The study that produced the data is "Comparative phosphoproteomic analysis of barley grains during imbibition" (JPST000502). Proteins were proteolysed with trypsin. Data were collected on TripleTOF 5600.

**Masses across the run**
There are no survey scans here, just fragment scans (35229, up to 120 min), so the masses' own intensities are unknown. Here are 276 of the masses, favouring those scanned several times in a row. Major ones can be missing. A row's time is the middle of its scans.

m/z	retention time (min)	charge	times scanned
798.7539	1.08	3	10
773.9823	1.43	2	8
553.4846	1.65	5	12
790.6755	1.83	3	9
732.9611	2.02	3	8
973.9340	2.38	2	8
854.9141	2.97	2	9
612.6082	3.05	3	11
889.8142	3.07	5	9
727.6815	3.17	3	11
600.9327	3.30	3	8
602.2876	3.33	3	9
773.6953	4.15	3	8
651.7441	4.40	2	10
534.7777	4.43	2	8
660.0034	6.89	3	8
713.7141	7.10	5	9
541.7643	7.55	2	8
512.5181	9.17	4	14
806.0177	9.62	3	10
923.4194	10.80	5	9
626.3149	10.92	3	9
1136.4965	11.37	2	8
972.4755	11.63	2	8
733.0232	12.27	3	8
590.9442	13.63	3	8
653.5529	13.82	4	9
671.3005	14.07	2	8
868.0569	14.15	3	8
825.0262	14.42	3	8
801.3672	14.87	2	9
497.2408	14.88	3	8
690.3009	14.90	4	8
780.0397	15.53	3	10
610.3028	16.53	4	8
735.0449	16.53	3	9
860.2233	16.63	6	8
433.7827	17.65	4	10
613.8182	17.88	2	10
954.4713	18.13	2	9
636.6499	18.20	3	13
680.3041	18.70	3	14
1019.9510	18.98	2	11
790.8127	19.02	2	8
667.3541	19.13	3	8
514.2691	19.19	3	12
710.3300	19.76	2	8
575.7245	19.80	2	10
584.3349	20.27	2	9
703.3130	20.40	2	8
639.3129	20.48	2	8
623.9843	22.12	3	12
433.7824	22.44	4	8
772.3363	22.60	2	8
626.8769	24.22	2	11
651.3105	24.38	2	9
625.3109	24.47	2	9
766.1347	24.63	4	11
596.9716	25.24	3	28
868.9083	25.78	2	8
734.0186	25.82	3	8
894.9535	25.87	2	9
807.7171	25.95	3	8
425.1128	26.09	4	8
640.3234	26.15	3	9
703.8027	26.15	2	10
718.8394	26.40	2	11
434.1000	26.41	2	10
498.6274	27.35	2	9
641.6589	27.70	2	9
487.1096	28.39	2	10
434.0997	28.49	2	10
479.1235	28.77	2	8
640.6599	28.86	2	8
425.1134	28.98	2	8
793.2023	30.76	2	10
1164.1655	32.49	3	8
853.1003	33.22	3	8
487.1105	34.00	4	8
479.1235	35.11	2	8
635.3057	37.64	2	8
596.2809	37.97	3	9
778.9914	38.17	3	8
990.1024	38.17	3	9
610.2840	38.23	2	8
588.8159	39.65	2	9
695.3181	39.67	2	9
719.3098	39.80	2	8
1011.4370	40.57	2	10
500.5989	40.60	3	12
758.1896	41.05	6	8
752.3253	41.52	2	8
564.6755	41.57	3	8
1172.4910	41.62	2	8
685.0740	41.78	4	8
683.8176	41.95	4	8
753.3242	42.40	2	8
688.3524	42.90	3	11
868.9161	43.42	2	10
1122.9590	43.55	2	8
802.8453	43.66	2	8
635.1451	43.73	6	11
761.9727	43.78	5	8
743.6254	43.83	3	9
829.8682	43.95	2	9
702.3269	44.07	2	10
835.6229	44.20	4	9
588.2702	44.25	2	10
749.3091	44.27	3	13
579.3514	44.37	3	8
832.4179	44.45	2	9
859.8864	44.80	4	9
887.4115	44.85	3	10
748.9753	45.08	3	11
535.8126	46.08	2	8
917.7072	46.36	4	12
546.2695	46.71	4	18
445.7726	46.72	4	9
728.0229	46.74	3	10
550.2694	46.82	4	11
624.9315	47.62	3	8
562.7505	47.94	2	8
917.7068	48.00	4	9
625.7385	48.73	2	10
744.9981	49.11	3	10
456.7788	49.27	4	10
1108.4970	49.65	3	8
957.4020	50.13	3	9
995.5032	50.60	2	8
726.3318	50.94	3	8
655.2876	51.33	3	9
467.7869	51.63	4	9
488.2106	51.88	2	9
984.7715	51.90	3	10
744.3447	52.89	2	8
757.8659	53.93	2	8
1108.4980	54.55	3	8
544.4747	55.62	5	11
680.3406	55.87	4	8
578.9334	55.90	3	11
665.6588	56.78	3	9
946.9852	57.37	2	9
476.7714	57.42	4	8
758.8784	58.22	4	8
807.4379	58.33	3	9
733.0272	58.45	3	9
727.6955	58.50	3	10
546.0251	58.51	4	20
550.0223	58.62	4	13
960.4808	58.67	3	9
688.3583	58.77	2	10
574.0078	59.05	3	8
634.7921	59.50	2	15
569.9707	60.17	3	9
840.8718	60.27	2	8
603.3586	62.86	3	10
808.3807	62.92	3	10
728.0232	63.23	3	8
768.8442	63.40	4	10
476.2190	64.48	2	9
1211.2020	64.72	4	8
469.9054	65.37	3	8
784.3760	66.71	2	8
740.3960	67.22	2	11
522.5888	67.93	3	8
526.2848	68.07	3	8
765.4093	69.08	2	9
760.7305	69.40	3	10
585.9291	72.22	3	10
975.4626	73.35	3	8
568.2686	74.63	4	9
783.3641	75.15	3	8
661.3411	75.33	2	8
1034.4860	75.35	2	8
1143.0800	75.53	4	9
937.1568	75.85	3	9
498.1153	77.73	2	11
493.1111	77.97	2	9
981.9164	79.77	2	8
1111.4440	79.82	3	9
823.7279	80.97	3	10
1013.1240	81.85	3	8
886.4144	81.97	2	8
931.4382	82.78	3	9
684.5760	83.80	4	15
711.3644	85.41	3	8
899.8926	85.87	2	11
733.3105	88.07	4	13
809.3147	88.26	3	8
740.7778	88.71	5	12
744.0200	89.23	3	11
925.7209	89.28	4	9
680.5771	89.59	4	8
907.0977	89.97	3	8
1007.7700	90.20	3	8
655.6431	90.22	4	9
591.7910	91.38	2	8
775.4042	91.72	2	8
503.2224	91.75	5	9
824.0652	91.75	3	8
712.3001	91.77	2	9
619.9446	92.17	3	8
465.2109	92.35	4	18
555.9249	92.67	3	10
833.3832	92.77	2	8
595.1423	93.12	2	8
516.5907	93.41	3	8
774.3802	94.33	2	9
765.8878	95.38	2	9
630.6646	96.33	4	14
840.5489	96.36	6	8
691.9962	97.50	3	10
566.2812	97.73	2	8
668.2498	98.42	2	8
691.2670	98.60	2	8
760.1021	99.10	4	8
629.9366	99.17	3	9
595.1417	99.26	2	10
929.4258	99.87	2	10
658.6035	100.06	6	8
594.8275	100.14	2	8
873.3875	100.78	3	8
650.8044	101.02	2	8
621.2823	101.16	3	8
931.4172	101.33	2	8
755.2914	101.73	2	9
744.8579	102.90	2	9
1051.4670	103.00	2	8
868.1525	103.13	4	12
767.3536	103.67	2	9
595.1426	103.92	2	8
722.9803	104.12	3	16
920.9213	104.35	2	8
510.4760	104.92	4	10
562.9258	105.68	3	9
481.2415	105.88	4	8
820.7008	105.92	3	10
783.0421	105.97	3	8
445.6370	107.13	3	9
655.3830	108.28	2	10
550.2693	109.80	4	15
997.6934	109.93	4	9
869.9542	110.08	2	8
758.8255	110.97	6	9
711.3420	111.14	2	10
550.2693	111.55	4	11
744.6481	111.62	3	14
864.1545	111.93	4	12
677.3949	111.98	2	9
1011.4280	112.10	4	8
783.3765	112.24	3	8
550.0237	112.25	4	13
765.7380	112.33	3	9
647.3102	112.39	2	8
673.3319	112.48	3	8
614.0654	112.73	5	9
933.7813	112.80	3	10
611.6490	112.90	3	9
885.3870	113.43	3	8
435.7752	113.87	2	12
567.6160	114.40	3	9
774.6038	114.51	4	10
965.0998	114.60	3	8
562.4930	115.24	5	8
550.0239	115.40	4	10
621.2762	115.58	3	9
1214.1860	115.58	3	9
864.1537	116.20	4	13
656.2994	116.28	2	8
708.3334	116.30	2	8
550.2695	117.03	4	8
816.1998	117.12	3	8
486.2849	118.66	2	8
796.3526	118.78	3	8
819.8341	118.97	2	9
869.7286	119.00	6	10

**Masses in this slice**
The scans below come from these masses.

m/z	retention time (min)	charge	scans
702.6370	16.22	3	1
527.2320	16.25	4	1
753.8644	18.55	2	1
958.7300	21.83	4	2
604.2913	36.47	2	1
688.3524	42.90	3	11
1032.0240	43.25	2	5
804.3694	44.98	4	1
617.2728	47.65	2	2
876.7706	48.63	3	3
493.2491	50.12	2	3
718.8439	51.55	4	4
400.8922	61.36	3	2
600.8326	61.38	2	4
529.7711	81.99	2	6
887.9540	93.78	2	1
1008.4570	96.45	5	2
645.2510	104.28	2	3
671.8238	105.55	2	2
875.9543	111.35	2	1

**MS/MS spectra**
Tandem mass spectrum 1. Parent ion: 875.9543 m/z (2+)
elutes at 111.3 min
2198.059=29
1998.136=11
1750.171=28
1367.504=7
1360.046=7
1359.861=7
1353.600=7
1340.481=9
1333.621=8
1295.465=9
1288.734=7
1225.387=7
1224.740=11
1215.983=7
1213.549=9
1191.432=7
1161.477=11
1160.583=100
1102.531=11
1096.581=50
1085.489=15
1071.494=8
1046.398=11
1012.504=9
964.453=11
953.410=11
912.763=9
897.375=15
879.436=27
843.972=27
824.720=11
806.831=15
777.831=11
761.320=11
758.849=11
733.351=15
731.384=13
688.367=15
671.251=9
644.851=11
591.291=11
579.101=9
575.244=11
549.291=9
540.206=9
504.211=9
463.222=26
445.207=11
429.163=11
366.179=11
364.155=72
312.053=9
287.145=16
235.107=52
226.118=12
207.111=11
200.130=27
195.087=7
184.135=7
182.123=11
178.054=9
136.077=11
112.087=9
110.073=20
Potential peptides:
#1 YAEVKPALTNM(+15.99)VEAAK, probable
Ions assigned: 1160.583 = y11 | 364.155 = b3 | 235.107 = b2 | 879.436 = y8 | 463.222 = b4 | 688.367 = b6 | 445.207 = b4-H2O | 136.077 = imm(Y) | 207.111 = a2 | 644.851 = y12^2+

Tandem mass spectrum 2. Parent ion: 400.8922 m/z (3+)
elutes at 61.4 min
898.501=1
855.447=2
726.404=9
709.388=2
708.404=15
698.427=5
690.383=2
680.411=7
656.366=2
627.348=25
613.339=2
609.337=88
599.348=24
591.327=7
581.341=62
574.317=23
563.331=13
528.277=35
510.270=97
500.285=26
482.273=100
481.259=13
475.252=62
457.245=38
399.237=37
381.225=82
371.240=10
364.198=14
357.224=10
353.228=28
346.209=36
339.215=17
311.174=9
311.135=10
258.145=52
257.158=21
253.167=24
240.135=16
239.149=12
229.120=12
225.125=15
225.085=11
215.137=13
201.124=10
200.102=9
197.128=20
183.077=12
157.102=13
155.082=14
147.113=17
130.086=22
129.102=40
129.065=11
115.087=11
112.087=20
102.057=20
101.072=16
Potential peptides:
#1 ELREVVEAQK, secure
Ions assigned: 510.270 = b4-H2O | 609.337 = b5-H2O | 381.225 = b3-H2O | 475.252 = y4 | 258.145 = y2-NH3 | 129.102 = y1-H2O | 457.245 = y4-H2O | 399.237 = b3 | 346.209 = y3 | 528.277 = b4 | 500.285 = a4 | 627.348 = b5 | 599.348 = a5 | 574.317 = y5 | 130.086 = y1-NH3 | 112.087 = imm(R-NH3) | 147.113 = y1 | 101.072 = imm(Q) | 225.125 = b2-H2O | 708.404 = b6-H2O | 215.137 = a2 | 229.120 = y4-H2O^2+ | 371.240 = a3 | 726.404 = b6 | 200.102 = int(AQ) | 656.366 = y6-NH3 | 709.388 = b6-NH3 | 855.447 = b7

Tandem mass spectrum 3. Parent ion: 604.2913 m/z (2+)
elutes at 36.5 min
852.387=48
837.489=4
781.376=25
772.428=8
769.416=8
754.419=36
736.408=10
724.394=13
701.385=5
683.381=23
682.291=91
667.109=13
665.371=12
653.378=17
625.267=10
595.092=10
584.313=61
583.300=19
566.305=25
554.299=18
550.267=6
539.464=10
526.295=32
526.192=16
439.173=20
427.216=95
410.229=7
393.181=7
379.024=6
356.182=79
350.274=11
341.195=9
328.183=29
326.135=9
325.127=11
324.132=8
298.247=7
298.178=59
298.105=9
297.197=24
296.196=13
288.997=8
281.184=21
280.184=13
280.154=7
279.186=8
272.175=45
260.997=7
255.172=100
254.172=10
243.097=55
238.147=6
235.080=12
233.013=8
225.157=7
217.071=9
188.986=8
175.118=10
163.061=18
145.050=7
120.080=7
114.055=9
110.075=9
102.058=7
Potential peptides:
#1 (+42.01)-AEIAVGVSS(+79.97)PR, secure
Ions assigned: 427.216 = b4 | 682.291 = y6 | 356.182 = b3 | 584.313 = y6-H3PO4 | 243.097 = b2 | 852.387 = y8 | 272.175 = y2 | 754.419 = y8-H3PO4 | 526.295 = b5 | 328.183 = a3 | 781.376 = y7 | 683.381 = y7-H3PO4 | 439.173 = y3 | 583.300 = b6 | 526.192 = y4 | 175.118 = y1 | 625.267 = y5 | 114.055 = b1 | 341.195 = y3-H3PO4 | 769.416 = b8

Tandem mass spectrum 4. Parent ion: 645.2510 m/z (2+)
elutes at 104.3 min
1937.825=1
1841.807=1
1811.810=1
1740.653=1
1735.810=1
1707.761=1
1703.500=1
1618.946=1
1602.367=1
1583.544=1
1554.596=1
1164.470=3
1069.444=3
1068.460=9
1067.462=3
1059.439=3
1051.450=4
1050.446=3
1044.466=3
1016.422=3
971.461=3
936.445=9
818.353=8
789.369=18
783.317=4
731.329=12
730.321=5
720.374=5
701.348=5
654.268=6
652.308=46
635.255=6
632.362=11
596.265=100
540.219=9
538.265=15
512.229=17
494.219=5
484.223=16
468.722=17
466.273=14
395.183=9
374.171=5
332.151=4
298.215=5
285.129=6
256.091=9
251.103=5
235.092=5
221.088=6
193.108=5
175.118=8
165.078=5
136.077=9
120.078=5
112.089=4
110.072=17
Potential peptides:
#1 S(+79.97)ADFHNFSER, secure
Ions assigned: 596.265 = prec-H3PO4^2+ | 652.308 = y5 | 789.369 = y6 | 110.072 = imm(H) | 468.722 = y7^2+ | 538.265 = y4 | 395.183 = y6^2+ | 936.445 = y7 | 256.091 = b3-H3PO4 | 540.219 = b5-H3PO4 | 175.118 = y1 | 654.268 = b6-H3PO4 | 374.171 = y3-NH3 | 1051.450 = y8

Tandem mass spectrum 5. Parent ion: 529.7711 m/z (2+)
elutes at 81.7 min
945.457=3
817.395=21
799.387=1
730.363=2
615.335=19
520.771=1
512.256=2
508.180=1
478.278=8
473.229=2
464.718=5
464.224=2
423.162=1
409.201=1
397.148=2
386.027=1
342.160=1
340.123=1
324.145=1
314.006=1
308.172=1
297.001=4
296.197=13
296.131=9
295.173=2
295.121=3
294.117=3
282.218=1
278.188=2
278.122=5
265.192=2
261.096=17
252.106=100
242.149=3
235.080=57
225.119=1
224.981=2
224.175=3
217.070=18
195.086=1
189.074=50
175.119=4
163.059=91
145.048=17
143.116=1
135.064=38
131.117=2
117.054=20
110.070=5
Potential peptides:
#1 IQSDHGFVR, probable
Ions assigned: 817.395 = y7 | 615.335 = y5 | 478.278 = y4 | 110.070 = imm(H) | 464.718 = y8-NH3^2+ | 175.119 = y1 | 945.457 = y8 | 242.149 = b2 | 730.363 = y6 | 464.224 = y8-H2O^2+ | 473.229 = y8^2+ | 409.201 = y7^2+ | 520.771 = prec-H2O^2+ | 308.172 = y5^2+ | 799.387 = y7-H2O

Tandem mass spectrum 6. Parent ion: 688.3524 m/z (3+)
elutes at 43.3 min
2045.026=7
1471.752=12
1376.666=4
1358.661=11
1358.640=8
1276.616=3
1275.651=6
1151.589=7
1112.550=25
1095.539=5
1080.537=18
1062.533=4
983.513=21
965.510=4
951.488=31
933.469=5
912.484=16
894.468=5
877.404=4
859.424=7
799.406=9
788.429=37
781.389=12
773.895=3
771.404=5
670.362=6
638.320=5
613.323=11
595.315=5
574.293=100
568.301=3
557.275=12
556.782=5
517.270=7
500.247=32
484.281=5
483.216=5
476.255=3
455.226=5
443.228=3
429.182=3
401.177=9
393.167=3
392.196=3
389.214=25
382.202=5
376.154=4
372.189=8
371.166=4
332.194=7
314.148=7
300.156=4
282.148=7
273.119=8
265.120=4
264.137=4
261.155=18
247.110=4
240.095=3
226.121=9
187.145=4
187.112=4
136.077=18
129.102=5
Potential peptides:
#1 VSGQQPTTLAEYTLGQGANK, secure
Ions assigned: 574.293 = y6 | 788.429 = y8 | 500.247 = b5 | 951.488 = y9 | 389.214 = y4 | 1112.550 = b11 | 983.513 = b10 | 1080.537 = y10 | 261.155 = y2 | 136.077 = imm(Y) | 912.484 = b9 | 781.389 = b8-H2O | 557.275 = y6-NH3 | 1471.752 = b14-H2O | 1358.661 = b13-H2O | 613.323 = int(PTTLAE) | 401.177 = int(SGQQ) | 799.406 = b8 | 226.121 = b3-H2O | 372.189 = b4 | 273.119 = int(SGQ) | 332.194 = y3 | 314.148 = int(GQQ) | 517.270 = y5 | 1151.589 = y11 | 670.362 = y7-NH3 | 129.102 = y1-H2O | 771.404 = y8-NH3 | 933.469 = y9-H2O | 894.468 = b9-H2O | 483.216 = b5-NH3 | 455.226 = int(QQPT) | 1095.539 = b11-NH3 | 247.110 = int(YT-H2O) | 371.166 = int(QGAN) | 1062.533 = y10-H2O | 265.120 = int(YT) | 1376.666 = b13 | 300.156 = int(PTT) | 965.510 = b10-H2O | 476.255 = y9^2+ | 773.895 = y15-NH3^2+

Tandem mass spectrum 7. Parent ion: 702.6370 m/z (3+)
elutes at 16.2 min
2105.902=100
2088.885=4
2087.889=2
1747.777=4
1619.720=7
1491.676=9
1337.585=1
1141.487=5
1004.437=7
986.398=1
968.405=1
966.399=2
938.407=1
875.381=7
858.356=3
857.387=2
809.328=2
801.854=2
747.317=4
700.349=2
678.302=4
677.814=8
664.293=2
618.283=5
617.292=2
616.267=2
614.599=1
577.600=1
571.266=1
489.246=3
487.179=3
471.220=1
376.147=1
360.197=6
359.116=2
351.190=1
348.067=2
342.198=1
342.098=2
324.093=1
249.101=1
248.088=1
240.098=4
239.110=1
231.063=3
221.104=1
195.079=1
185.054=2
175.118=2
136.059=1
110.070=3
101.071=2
Potential peptides:
#1 DDQQQHGRHEQEEEQGR, secure
Ions assigned: 2105.902 = prec | 1491.676 = y12 | 677.814 = y11^2+ | 1004.437 = y8 | 1619.720 = y13 | 875.381 = y7 | 360.197 = y3 | 618.283 = y5 | 1141.487 = y9 | 1747.777 = y14 | 747.317 = y6 | 489.246 = y4 | 858.356 = y7-NH3 | 110.070 = imm(H) | 231.063 = b2 | 487.179 = b4 | 664.293 = y16^3+ | 616.267 = b10^2+ | 359.116 = b3 | 857.387 = y7-H2O | 101.071 = imm(Q) | 342.098 = b3-NH3 | 175.118 = y1 | 966.399 = b16^2+ | 809.328 = b7 | 801.854 = y13-NH3^2+ | 1337.585 = y11-NH3 | 351.190 = int(HGR) | 986.398 = y8-H2O

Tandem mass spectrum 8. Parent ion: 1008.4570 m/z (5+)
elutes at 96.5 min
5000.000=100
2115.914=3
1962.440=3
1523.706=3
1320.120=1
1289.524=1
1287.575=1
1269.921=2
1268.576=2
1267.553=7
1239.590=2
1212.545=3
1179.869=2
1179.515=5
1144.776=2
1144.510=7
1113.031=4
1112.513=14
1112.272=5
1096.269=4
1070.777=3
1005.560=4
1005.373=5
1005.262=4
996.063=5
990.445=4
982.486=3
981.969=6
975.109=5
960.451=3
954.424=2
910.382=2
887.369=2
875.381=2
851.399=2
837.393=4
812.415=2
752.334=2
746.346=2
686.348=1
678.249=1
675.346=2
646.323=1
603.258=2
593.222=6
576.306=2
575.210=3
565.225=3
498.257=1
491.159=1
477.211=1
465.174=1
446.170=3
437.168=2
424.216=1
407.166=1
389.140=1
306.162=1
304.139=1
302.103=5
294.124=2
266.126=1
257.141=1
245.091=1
Potential peptides: no peptide assigned

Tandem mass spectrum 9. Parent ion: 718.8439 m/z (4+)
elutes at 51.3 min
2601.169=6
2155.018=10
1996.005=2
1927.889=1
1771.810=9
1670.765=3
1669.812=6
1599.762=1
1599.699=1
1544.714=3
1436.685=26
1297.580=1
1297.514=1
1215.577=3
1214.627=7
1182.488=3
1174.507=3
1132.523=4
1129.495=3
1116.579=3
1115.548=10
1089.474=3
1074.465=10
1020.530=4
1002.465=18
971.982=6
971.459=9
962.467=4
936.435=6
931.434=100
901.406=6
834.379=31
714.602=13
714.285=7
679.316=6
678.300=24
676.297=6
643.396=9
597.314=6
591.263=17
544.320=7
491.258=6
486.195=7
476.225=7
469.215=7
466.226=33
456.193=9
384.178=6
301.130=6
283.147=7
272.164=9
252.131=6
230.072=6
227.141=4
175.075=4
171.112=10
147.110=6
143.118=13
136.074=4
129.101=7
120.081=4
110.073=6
Potential peptides:
#1 VATPANWKPGEC(+305.07)VVIAPGVSDEEAK, outside chance
Ions assigned: 931.434 = y9 | 466.226 = y9^2+ | 834.379 = y8 | 678.300 = y6 | 1002.465 = y10 | 591.263 = y5 | 143.118 = a2 | 1115.548 = y11 | 171.112 = b2 | 272.164 = b3 | 971.459 = b16^2+ | 129.101 = y1-H2O | 469.215 = int(PANW) | 476.225 = y4 | 1214.627 = y12 | 301.130 = int(NW) | 147.110 = y1 | 597.314 = int(PANWK) | 901.406 = y23^3+ | 2601.169 = y22 | 962.467 = b16-H2O^2+ | 1132.523 = b20-H2O^2+

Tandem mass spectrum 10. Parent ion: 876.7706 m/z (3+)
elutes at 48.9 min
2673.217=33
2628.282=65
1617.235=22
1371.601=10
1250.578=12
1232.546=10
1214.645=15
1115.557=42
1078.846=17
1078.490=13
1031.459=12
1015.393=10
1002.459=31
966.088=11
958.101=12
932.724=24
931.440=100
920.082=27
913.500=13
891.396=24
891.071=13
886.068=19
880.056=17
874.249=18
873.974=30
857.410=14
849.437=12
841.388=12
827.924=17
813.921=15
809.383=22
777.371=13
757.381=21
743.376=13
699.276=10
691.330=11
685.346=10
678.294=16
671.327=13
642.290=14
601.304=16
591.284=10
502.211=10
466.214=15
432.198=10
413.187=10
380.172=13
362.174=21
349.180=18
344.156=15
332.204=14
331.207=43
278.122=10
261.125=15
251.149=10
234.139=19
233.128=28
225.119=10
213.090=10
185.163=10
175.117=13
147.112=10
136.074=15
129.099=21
Potential peptides:
#1 VATPANW(+3.99)KPGEC(+57.02)VVIAPGVSDEEAK, outside chance
Ions assigned: 931.440 = y9 | 2628.282 = prec | 1115.557 = y11 | 1002.459 = y10 | 757.381 = b14^2+ | 678.294 = y6 | 1214.645 = y12 | 466.214 = y9^2+ | 813.921 = b15^2+ | 642.290 = int(PGEC(+57.02)VV) | 777.371 = y7 | 849.437 = b16^2+ | 147.112 = y1

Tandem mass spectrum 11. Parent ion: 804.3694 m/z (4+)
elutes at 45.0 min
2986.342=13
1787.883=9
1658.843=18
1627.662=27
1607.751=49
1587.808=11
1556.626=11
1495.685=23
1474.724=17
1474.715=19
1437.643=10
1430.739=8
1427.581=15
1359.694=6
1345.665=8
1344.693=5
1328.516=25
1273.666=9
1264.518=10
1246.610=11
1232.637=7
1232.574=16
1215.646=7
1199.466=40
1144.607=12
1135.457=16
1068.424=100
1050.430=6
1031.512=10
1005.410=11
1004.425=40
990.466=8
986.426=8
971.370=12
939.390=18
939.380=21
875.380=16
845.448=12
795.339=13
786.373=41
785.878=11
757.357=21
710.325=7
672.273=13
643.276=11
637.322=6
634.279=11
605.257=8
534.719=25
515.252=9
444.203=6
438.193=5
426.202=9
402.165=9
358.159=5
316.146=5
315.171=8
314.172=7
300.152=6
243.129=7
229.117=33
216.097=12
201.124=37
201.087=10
Potential peptides:
#1 DLSQADFGRLELELAEVEMPGLM(+15.99)AC(+305.07)R, favoured
#2 DLSQADFGRLEIELAEVEMPGLM(+15.99)AC(+305.07)R, outside chance
Ions assigned (best match): 1068.424 = y7 | 1004.425 = y7-CH4SO | 1199.466 = y8 | 201.124 = a2 | 229.117 = b2 | 1627.662 = y12 | 534.719 = y7^2+ | 1328.516 = y9 | 1474.715 = b13 | 1658.843 = b15 | 1232.574 = b11 | 1427.581 = y10 | 2986.342 = y24 | 216.097 = int(SQ) | 971.370 = y6 | 1587.808 = b14 | 785.878 = b14-NH3^2+ | 1556.626 = y11 | 1264.518 = y9-CH4SO | 201.087 = int(AE) | 402.165 = int(SQAD) | 426.202 = b4-H2O | 515.252 = b5 | 1787.883 = b16 | 1345.665 = b12 | 990.466 = b9 | 314.172 = int(ELA) | 444.203 = b4 | 316.146 = b3 | 358.159 = int(EVE)

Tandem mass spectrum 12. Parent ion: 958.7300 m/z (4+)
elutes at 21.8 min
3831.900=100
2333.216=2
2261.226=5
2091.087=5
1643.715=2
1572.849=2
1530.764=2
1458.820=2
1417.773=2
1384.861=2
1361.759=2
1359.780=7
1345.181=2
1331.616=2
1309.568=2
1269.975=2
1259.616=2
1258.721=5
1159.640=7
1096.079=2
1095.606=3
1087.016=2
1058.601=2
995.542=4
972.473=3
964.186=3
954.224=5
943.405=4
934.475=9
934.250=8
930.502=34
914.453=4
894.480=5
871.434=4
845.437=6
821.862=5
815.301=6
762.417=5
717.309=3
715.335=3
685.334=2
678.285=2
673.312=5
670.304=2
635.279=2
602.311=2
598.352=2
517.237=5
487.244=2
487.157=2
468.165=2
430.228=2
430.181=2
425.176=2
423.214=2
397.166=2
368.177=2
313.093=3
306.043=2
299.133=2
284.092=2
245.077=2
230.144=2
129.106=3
Potential peptides:
#1 RNTS(+79.97)FEKPSQSSAAAVTTTQSNVTVTKPAPSNFAVK, uncertain
#2 RNT(+79.97)SFEKPSQSSAAAVTTTQSNVTVTKPAPSNFAVK, outside chance
Ions assigned (best match): 3831.900 = prec | 930.502 = y9 | 934.250 = prec-H3PO4^4+ | 1159.640 = y11 | 1359.780 = y13 | 815.301 = b6 | 845.437 = b7-H3PO4 | 2261.226 = y22 | 762.417 = y7 | 821.862 = b15^2+ | 517.237 = int(PSNFA) | 894.480 = y17^2+ | 954.224 = prec-H2O^4+ | 1258.721 = y12 | 2091.087 = y20 | 995.542 = y19^2+ | 943.405 = b7 | 1095.606 = y21^2+ | 423.214 = b7-H3PO4^2+ | 1058.601 = y10 | 1087.016 = b20^2+ | 299.133 = int(PSN) | 1331.616 = b12-H3PO4 | 1458.820 = y14 | 1572.849 = y15

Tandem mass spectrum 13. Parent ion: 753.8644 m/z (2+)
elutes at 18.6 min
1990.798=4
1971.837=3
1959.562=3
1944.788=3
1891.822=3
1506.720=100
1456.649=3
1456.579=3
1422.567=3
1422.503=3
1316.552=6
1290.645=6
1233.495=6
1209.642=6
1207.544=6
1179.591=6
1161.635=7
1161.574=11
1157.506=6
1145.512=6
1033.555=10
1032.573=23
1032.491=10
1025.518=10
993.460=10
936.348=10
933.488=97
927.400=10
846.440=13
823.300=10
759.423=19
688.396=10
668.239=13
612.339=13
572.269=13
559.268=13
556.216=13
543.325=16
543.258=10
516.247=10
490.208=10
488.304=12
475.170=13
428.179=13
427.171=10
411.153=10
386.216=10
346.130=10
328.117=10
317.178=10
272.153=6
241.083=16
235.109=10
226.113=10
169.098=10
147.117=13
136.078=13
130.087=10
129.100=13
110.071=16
Potential peptides:
#1 ESEEVSSAAELVEK, secure
Ions assigned: 1506.720 = prec | 933.488 = y9 | 1032.573 = y10 | 759.423 = y7 | 846.440 = y8 | 475.170 = b4 | 556.216 = b5-H2O | 488.304 = y4 | 130.087 = y1-NH3 | 328.117 = b3-H2O | 346.130 = b3 | 688.396 = y6 | 1290.645 = y12

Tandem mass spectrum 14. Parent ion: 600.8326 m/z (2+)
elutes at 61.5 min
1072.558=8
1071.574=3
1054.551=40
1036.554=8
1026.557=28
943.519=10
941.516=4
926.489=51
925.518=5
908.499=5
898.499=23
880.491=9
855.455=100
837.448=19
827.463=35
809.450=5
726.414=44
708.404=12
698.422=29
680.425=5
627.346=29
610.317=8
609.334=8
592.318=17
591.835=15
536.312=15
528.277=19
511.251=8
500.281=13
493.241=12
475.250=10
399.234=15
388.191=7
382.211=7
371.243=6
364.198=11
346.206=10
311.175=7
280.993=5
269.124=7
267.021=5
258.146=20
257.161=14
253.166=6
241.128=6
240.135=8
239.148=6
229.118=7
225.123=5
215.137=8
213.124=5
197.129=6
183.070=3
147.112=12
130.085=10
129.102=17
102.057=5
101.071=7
Same neutral mass as scan 2, in a different charge state and at about the same time. Recurring here: that scan's b3, b4, b5, b6, b7, y1, y3 and y4.
Potential peptides:
#1 ELREVVEAQK, secure
Ions assigned: 855.455 = b7 | 926.489 = b8 | 726.414 = b6 | 1054.551 = b9 | 827.463 = a7 | 698.422 = a6 | 627.346 = b5 | 1026.557 = a9 | 898.499 = a8 | 258.146 = y2-NH3 | 837.448 = b7-H2O | 528.277 = b4 | 129.102 = y1-H2O | 592.318 = prec-NH3^2+ | 399.234 = b3 | 536.312 = y9^2+ | 257.161 = y2-H2O | 500.281 = a4 | 708.404 = b6-H2O | 147.112 = y1 | 346.206 = y3 | 475.250 = y4 | 130.085 = y1-NH3 | 215.137 = a2 | 609.334 = b5-H2O | 610.317 = b5-NH3 | 511.251 = b4-NH3 | 101.071 = imm(Q) | 229.118 = int(EV) | 382.211 = b3-NH3 | 371.243 = a3 | 102.057 = a1 | 225.123 = b2-H2O

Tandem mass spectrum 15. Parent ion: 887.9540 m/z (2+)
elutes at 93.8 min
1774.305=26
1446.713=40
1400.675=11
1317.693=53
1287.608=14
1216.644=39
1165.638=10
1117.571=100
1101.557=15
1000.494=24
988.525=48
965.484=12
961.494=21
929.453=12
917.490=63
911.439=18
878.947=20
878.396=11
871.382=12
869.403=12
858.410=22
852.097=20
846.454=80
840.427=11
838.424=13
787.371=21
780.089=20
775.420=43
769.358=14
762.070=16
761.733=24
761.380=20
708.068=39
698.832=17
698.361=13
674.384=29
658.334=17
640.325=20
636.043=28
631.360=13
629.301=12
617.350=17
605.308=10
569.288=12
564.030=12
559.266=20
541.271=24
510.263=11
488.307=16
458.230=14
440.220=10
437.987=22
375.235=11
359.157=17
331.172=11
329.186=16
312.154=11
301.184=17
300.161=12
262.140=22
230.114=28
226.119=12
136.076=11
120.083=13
Potential peptides:
#1 SAAVETVEAAATGELLDK, secure
Ions assigned: 1117.571 = y11 | 846.454 = y8 | 917.490 = y9 | 1317.693 = y13 | 988.525 = y10 | 775.420 = y7 | 1446.713 = y14 | 1216.644 = y12 | 674.384 = y6 | 230.114 = b3 | 541.271 = b6-H2O | 1000.494 = b11 | 262.140 = y2 | 858.410 = b9 | 787.371 = b8 | 559.266 = b6 | 640.325 = b7-H2O | 878.947 = prec-H2O^2+ | 911.439 = b10-H2O | 617.350 = y5 | 658.334 = b7 | 301.184 = a4 | 359.157 = int(ATGE) | 329.186 = b4 | 488.307 = y4 | 1101.557 = b12 | 769.358 = b8-H2O | 458.230 = b5 | 1287.608 = b14 | 929.453 = b10 | 1400.675 = b15 | 440.220 = b5-H2O

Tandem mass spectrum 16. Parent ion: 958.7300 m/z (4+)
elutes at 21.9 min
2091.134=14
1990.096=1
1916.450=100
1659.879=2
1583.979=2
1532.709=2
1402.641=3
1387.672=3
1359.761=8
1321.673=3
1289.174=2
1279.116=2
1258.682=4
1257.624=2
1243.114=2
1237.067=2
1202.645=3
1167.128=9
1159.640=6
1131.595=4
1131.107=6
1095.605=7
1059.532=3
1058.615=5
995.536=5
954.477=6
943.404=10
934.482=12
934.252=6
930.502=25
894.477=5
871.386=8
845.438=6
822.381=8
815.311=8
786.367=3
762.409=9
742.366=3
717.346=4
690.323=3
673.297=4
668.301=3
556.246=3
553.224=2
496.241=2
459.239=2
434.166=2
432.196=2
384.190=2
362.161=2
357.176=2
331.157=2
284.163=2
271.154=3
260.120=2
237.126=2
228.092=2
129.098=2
Potential peptides:
#1 RNTS(+79.97)FEKPSQSSAAAVTTTQSNVTVTKPAPSNFAVK, uncertain
#2 RNT(+79.97)SFEKPSQSSAAAVTTTQSNVTVTKPAPSNFAVK, outside chance
Ions assigned (best match): 1916.450 = prec^2+ | 930.502 = y9 | 2091.134 = y20 | 943.404 = b7 | 762.409 = y7 | 815.311 = b6 | 871.386 = b16^2+ | 1359.761 = y13 | 1095.605 = y21^2+ | 1159.640 = y11 | 934.252 = prec-H3PO4^4+ | 1131.107 = y22^2+ | 845.438 = b7-H3PO4 | 954.477 = prec-NH3^4+ | 894.477 = y17^2+ | 995.536 = y19^2+ | 1058.615 = y10 | 717.346 = b6-H3PO4 | 271.154 = b2 | 1387.672 = b26^2+ | 1237.067 = b23^2+ | 1289.174 = y26^2+ | 1659.879 = y16 | 1990.096 = y19

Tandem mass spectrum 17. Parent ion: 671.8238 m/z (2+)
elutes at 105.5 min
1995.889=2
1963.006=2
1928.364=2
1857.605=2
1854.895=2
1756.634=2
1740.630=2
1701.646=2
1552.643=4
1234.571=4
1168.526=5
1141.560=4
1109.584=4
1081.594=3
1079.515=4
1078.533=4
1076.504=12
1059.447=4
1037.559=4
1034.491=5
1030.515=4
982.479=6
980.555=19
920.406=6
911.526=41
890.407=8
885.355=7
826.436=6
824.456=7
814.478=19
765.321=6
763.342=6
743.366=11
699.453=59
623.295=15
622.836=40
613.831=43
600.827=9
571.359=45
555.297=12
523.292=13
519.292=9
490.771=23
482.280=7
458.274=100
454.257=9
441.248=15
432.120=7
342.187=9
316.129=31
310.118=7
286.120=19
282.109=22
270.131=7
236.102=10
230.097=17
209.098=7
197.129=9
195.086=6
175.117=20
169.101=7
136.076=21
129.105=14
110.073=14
Potential peptides:
#1 YTS(+79.97)PDKLPSVR, secure
Ions assigned: 458.274 = y4 | 699.453 = y6 | 571.359 = y5 | 911.526 = y8 | 622.836 = prec-H3PO4^2+ | 136.076 = imm(Y) | 175.117 = y1 | 980.555 = y9-H3PO4 | 814.478 = y7 | 441.248 = y4-NH3 | 432.120 = b3 | 1168.526 = b10 | 1078.533 = y9 | 1081.594 = y10-H3PO4

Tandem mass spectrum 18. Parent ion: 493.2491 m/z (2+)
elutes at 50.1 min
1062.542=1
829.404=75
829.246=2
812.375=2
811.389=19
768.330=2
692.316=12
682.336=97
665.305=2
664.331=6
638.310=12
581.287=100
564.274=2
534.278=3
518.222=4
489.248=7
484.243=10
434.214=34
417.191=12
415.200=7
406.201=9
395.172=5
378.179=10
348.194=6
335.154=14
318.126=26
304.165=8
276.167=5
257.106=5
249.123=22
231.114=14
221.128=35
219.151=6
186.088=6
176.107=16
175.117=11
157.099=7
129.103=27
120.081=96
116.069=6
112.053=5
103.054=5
Potential peptides:
#1 GVFTFVC(+57.02)R, secure
Ions assigned: 581.287 = y4 | 682.336 = y5 | 120.081 = imm(F) | 829.404 = y6 | 221.128 = int(FT-CO) | 434.214 = y3 | 129.103 = a2 | 318.126 = y2-NH3 | 249.123 = int(FT) | 811.389 = b7 | 231.114 = int(FT-H2O) | 335.154 = y2 | 417.191 = y3-NH3 | 175.117 = y1 | 484.243 = prec-H2O^2+ | 406.201 = y6-H2O^2+ | 304.165 = b3 | 157.099 = b2 | 415.200 = y6^2+ | 664.331 = y5-H2O | 348.194 = int(VFT) | 276.167 = a3 | 534.278 = b5-H2O | 812.375 = y6-NH3 | 665.305 = y5-NH3

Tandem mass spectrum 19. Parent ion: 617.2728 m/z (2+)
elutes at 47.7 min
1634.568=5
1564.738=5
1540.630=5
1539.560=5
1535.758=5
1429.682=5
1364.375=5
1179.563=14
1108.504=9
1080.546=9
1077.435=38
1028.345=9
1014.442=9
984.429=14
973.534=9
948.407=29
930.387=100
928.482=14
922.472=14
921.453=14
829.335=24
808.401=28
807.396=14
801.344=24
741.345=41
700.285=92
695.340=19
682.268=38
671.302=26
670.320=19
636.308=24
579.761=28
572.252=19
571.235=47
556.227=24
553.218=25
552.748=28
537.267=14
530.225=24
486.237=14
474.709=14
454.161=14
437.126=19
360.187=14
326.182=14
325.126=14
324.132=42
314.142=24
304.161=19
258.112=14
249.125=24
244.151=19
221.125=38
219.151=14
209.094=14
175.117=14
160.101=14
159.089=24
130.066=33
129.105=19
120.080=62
Compared with scan 18, the neutral mass is about 248.05 Da heavier. Recurring here: scan 18's b3 and y1. Shifted by that mass: that scan's y3 to 682.268, y4 to 829.335, y5 to 930.387, y6 to 1077.435.
Potential peptides:
#1 GVFTFVC(+305.07)R, probable
Ions assigned: 930.387 = y5 | 120.080 = imm(F) | 1077.435 = y6 | 682.268 = y3 | 579.761 = y7-H2O^2+ | 829.335 = y4 | 530.225 = y6-H2O^2+ | 129.105 = a2 | 304.161 = b3 | 175.117 = y1

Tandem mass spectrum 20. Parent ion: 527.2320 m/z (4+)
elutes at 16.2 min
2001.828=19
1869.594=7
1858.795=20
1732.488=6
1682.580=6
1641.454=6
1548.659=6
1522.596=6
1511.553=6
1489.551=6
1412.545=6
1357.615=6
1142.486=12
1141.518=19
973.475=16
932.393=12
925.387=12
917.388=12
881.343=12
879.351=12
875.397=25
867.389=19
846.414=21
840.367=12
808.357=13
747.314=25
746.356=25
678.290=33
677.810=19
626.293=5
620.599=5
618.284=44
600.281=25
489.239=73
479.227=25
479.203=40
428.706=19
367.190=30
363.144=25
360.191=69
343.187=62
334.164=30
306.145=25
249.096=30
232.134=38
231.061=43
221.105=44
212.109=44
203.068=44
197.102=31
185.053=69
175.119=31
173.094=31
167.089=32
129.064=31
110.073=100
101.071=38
The same neutral mass as scan 7, in a different charge state and at about the same time. Shared peaks include scan 7's b2, y1, y4, y5, y7 and y11^2+.
Potential peptides:
#1 DDQQQHGRHEQEEEQGR, probable
Ions assigned: 110.073 = imm(H) | 489.239 = y4 | 203.068 = a2 | 618.284 = y5 | 231.061 = b2 | 101.071 = imm(Q) | 175.119 = y1 | 600.281 = y5-H2O | 875.397 = y7 | 1858.795 = y15-NH3 | 677.810 = y11^2+

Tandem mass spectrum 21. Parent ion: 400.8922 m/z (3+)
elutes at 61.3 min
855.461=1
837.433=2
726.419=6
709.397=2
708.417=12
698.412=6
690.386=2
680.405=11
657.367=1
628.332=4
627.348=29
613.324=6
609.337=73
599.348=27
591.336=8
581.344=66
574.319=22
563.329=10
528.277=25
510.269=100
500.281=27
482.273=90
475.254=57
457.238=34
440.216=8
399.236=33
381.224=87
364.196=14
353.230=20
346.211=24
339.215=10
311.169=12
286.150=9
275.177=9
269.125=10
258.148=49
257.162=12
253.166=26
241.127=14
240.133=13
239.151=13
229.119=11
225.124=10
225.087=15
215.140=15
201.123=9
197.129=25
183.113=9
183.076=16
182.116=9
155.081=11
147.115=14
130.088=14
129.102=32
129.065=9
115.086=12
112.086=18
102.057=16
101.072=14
Same precursor as scan 2 and at about the same time. Recurring here: scan 2's b4, b5, b6, b7, y1, y3, y4 and y5.
Potential peptides:
#1 ELREVVEAQK, secure
Ions assigned: 510.269 = b4-H2O | 381.224 = b3-H2O | 609.337 = b5-H2O | 475.254 = y4 | 258.148 = y2-NH3 | 457.238 = y4-H2O | 399.236 = b3 | 129.102 = y1-H2O | 627.348 = b5 | 528.277 = b4 | 346.211 = y3 | 574.319 = y5 | 112.086 = imm(R-NH3) | 102.057 = a1 | 215.140 = a2 | 130.088 = y1-NH3 | 101.072 = imm(Q) | 147.115 = y1 | 708.417 = b6-H2O | 257.162 = y2-H2O | 229.119 = int(EV) | 225.124 = b2-H2O | 201.123 = int(EV-CO) | 275.177 = y2 | 286.150 = int(RE) | 726.419 = b6 | 709.397 = b6-NH3 | 855.461 = b7

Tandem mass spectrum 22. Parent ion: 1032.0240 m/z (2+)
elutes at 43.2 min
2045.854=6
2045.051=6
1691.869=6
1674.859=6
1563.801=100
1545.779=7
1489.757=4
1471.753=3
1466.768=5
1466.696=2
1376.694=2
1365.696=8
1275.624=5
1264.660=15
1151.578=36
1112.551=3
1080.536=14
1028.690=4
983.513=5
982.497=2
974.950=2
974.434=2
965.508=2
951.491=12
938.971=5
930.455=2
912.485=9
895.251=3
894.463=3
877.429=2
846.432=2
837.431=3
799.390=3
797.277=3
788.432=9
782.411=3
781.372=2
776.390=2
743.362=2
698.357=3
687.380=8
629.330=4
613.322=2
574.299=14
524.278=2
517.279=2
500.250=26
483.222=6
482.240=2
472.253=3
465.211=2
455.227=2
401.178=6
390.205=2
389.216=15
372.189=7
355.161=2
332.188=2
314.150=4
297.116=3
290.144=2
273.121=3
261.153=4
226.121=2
The same neutral mass as scan 6, in a different charge state and at about the same time. The peaks in common include that scan's y3, y4, y5, y6, y8, y9, y10 and y11.
Potential peptides:
#1 VSGQQPTTLAEYTLGQGANK, secure
Ions assigned: 1563.801 = y15 | 1151.578 = y11 | 500.250 = b5 | 389.216 = y4 | 1264.660 = y12 | 574.299 = y6 | 1080.536 = y10 | 951.491 = y9 | 788.432 = y8 | 912.485 = b9 | 1365.696 = y13 | 687.380 = y7 | 1545.779 = y15-H2O | 372.189 = b4 | 1691.869 = y16 | 1674.859 = b16 | 483.222 = b5-NH3 | 401.178 = int(SGQQ) | 983.513 = b10 | 1275.624 = b12 | 938.971 = y18^2+ | 1466.768 = y14 | 1489.757 = b14 | 261.153 = y2 | 314.150 = int(GQQ) | 799.390 = b8 | 1112.551 = b11 | 1471.753 = b14-H2O | 894.463 = b9-H2O | 472.253 = a5 | 273.121 = int(SGQ) | 698.357 = b7 | 837.431 = y16-H2O^2+ | 782.411 = y15^2+ | 455.227 = int(QQPT) | 1376.694 = b13 | 781.372 = b8-H2O | 965.508 = b10-H2O | 982.497 = y19^2+ | 613.322 = int(PTTLAE) | 482.240 = b5-H2O | 332.188 = y3 | 226.121 = b3-H2O | 930.455 = y18-NH3^2+ | 846.432 = y16^2+ | 355.161 = b4-NH3 | 517.279 = y5

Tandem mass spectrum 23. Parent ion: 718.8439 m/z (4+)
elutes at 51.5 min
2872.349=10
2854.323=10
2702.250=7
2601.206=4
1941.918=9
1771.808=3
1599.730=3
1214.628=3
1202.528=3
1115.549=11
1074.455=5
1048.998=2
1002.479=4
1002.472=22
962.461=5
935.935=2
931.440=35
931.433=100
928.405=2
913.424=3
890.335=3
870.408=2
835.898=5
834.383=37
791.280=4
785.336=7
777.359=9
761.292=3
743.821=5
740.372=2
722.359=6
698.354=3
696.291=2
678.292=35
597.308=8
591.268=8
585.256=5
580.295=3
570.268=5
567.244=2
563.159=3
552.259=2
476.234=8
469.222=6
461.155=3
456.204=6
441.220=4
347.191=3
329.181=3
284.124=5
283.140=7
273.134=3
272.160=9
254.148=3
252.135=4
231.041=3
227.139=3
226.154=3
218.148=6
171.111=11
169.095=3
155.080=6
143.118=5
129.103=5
Potential peptides:
#1 VATPANWKPGEC(+305.07)VVIAPGVSDEEAK, favoured
Ions assigned: 834.383 = y8 | 931.440 = y9 | 678.292 = y6 | 1002.472 = y10 | 171.111 = b2 | 1115.549 = y11 | 2872.349 = prec | 272.160 = b3 | 777.359 = y7 | 1941.918 = b16 | 476.234 = y4 | 591.268 = y5 | 2702.250 = y23 | 283.140 = int(PAN) | 218.148 = y2 | 722.359 = b7-H2O | 155.080 = int(PG) | 469.222 = int(PANW) | 143.118 = a2 | 284.124 = int(PGE) | 129.103 = y1-H2O | 962.461 = b16-H2O^2+ | 2601.206 = y22 | 254.148 = b3-H2O | 329.181 = y3-H2O | 890.335 = int(PGEC(+305.07)VV) | 1214.628 = y12 | 226.154 = int(KP) | 347.191 = y3 | 169.095 = int(PA) | 913.424 = y9-H2O | 870.408 = b14-H2O^2+ | 935.935 = b15^2+ | 740.372 = b7

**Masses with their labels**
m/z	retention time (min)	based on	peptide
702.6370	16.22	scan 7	DDQQQHGRHEQEEEQGR
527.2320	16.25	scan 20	DDQQQHGRHEQEEEQGR
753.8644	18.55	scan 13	ESEEVSSAAELVEK
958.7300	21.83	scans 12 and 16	RNTS(+79.97)FEKPSQSSAAAVTTTQSNVTVTKPAPSNFAVK (site uncertain)
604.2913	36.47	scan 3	(+42.01)-AEIAVGVSS(+79.97)PR
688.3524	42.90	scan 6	VSGQQPTTLAEYTLGQGANK
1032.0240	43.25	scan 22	VSGQQPTTLAEYTLGQGANK
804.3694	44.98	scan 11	DLSQADFGRLELELAEVEMPGLM(+15.99)AC(+305.07)R (uncertain)
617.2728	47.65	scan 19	GVFTFVC(+305.07)R
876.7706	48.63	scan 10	VATPANW(+3.99)KPGEC(+57.02)VVIAPGVSDEEAK (only a guess)
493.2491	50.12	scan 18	GVFTFVC(+57.02)R
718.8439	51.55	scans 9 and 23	VATPANWKPGEC(+305.07)VVIAPGVSDEEAK (uncertain)
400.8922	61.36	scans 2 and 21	ELREVVEAQK
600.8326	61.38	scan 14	ELREVVEAQK
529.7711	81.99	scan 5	IQSDHGFVR
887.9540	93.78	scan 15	SAAVETVEAAATGELLDK
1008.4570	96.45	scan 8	unlabelled
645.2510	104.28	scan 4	S(+79.97)ADFHNFSER
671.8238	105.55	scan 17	YTS(+79.97)PDKLPSVR
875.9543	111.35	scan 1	YAEVKPALTNM(+15.99)VEAAK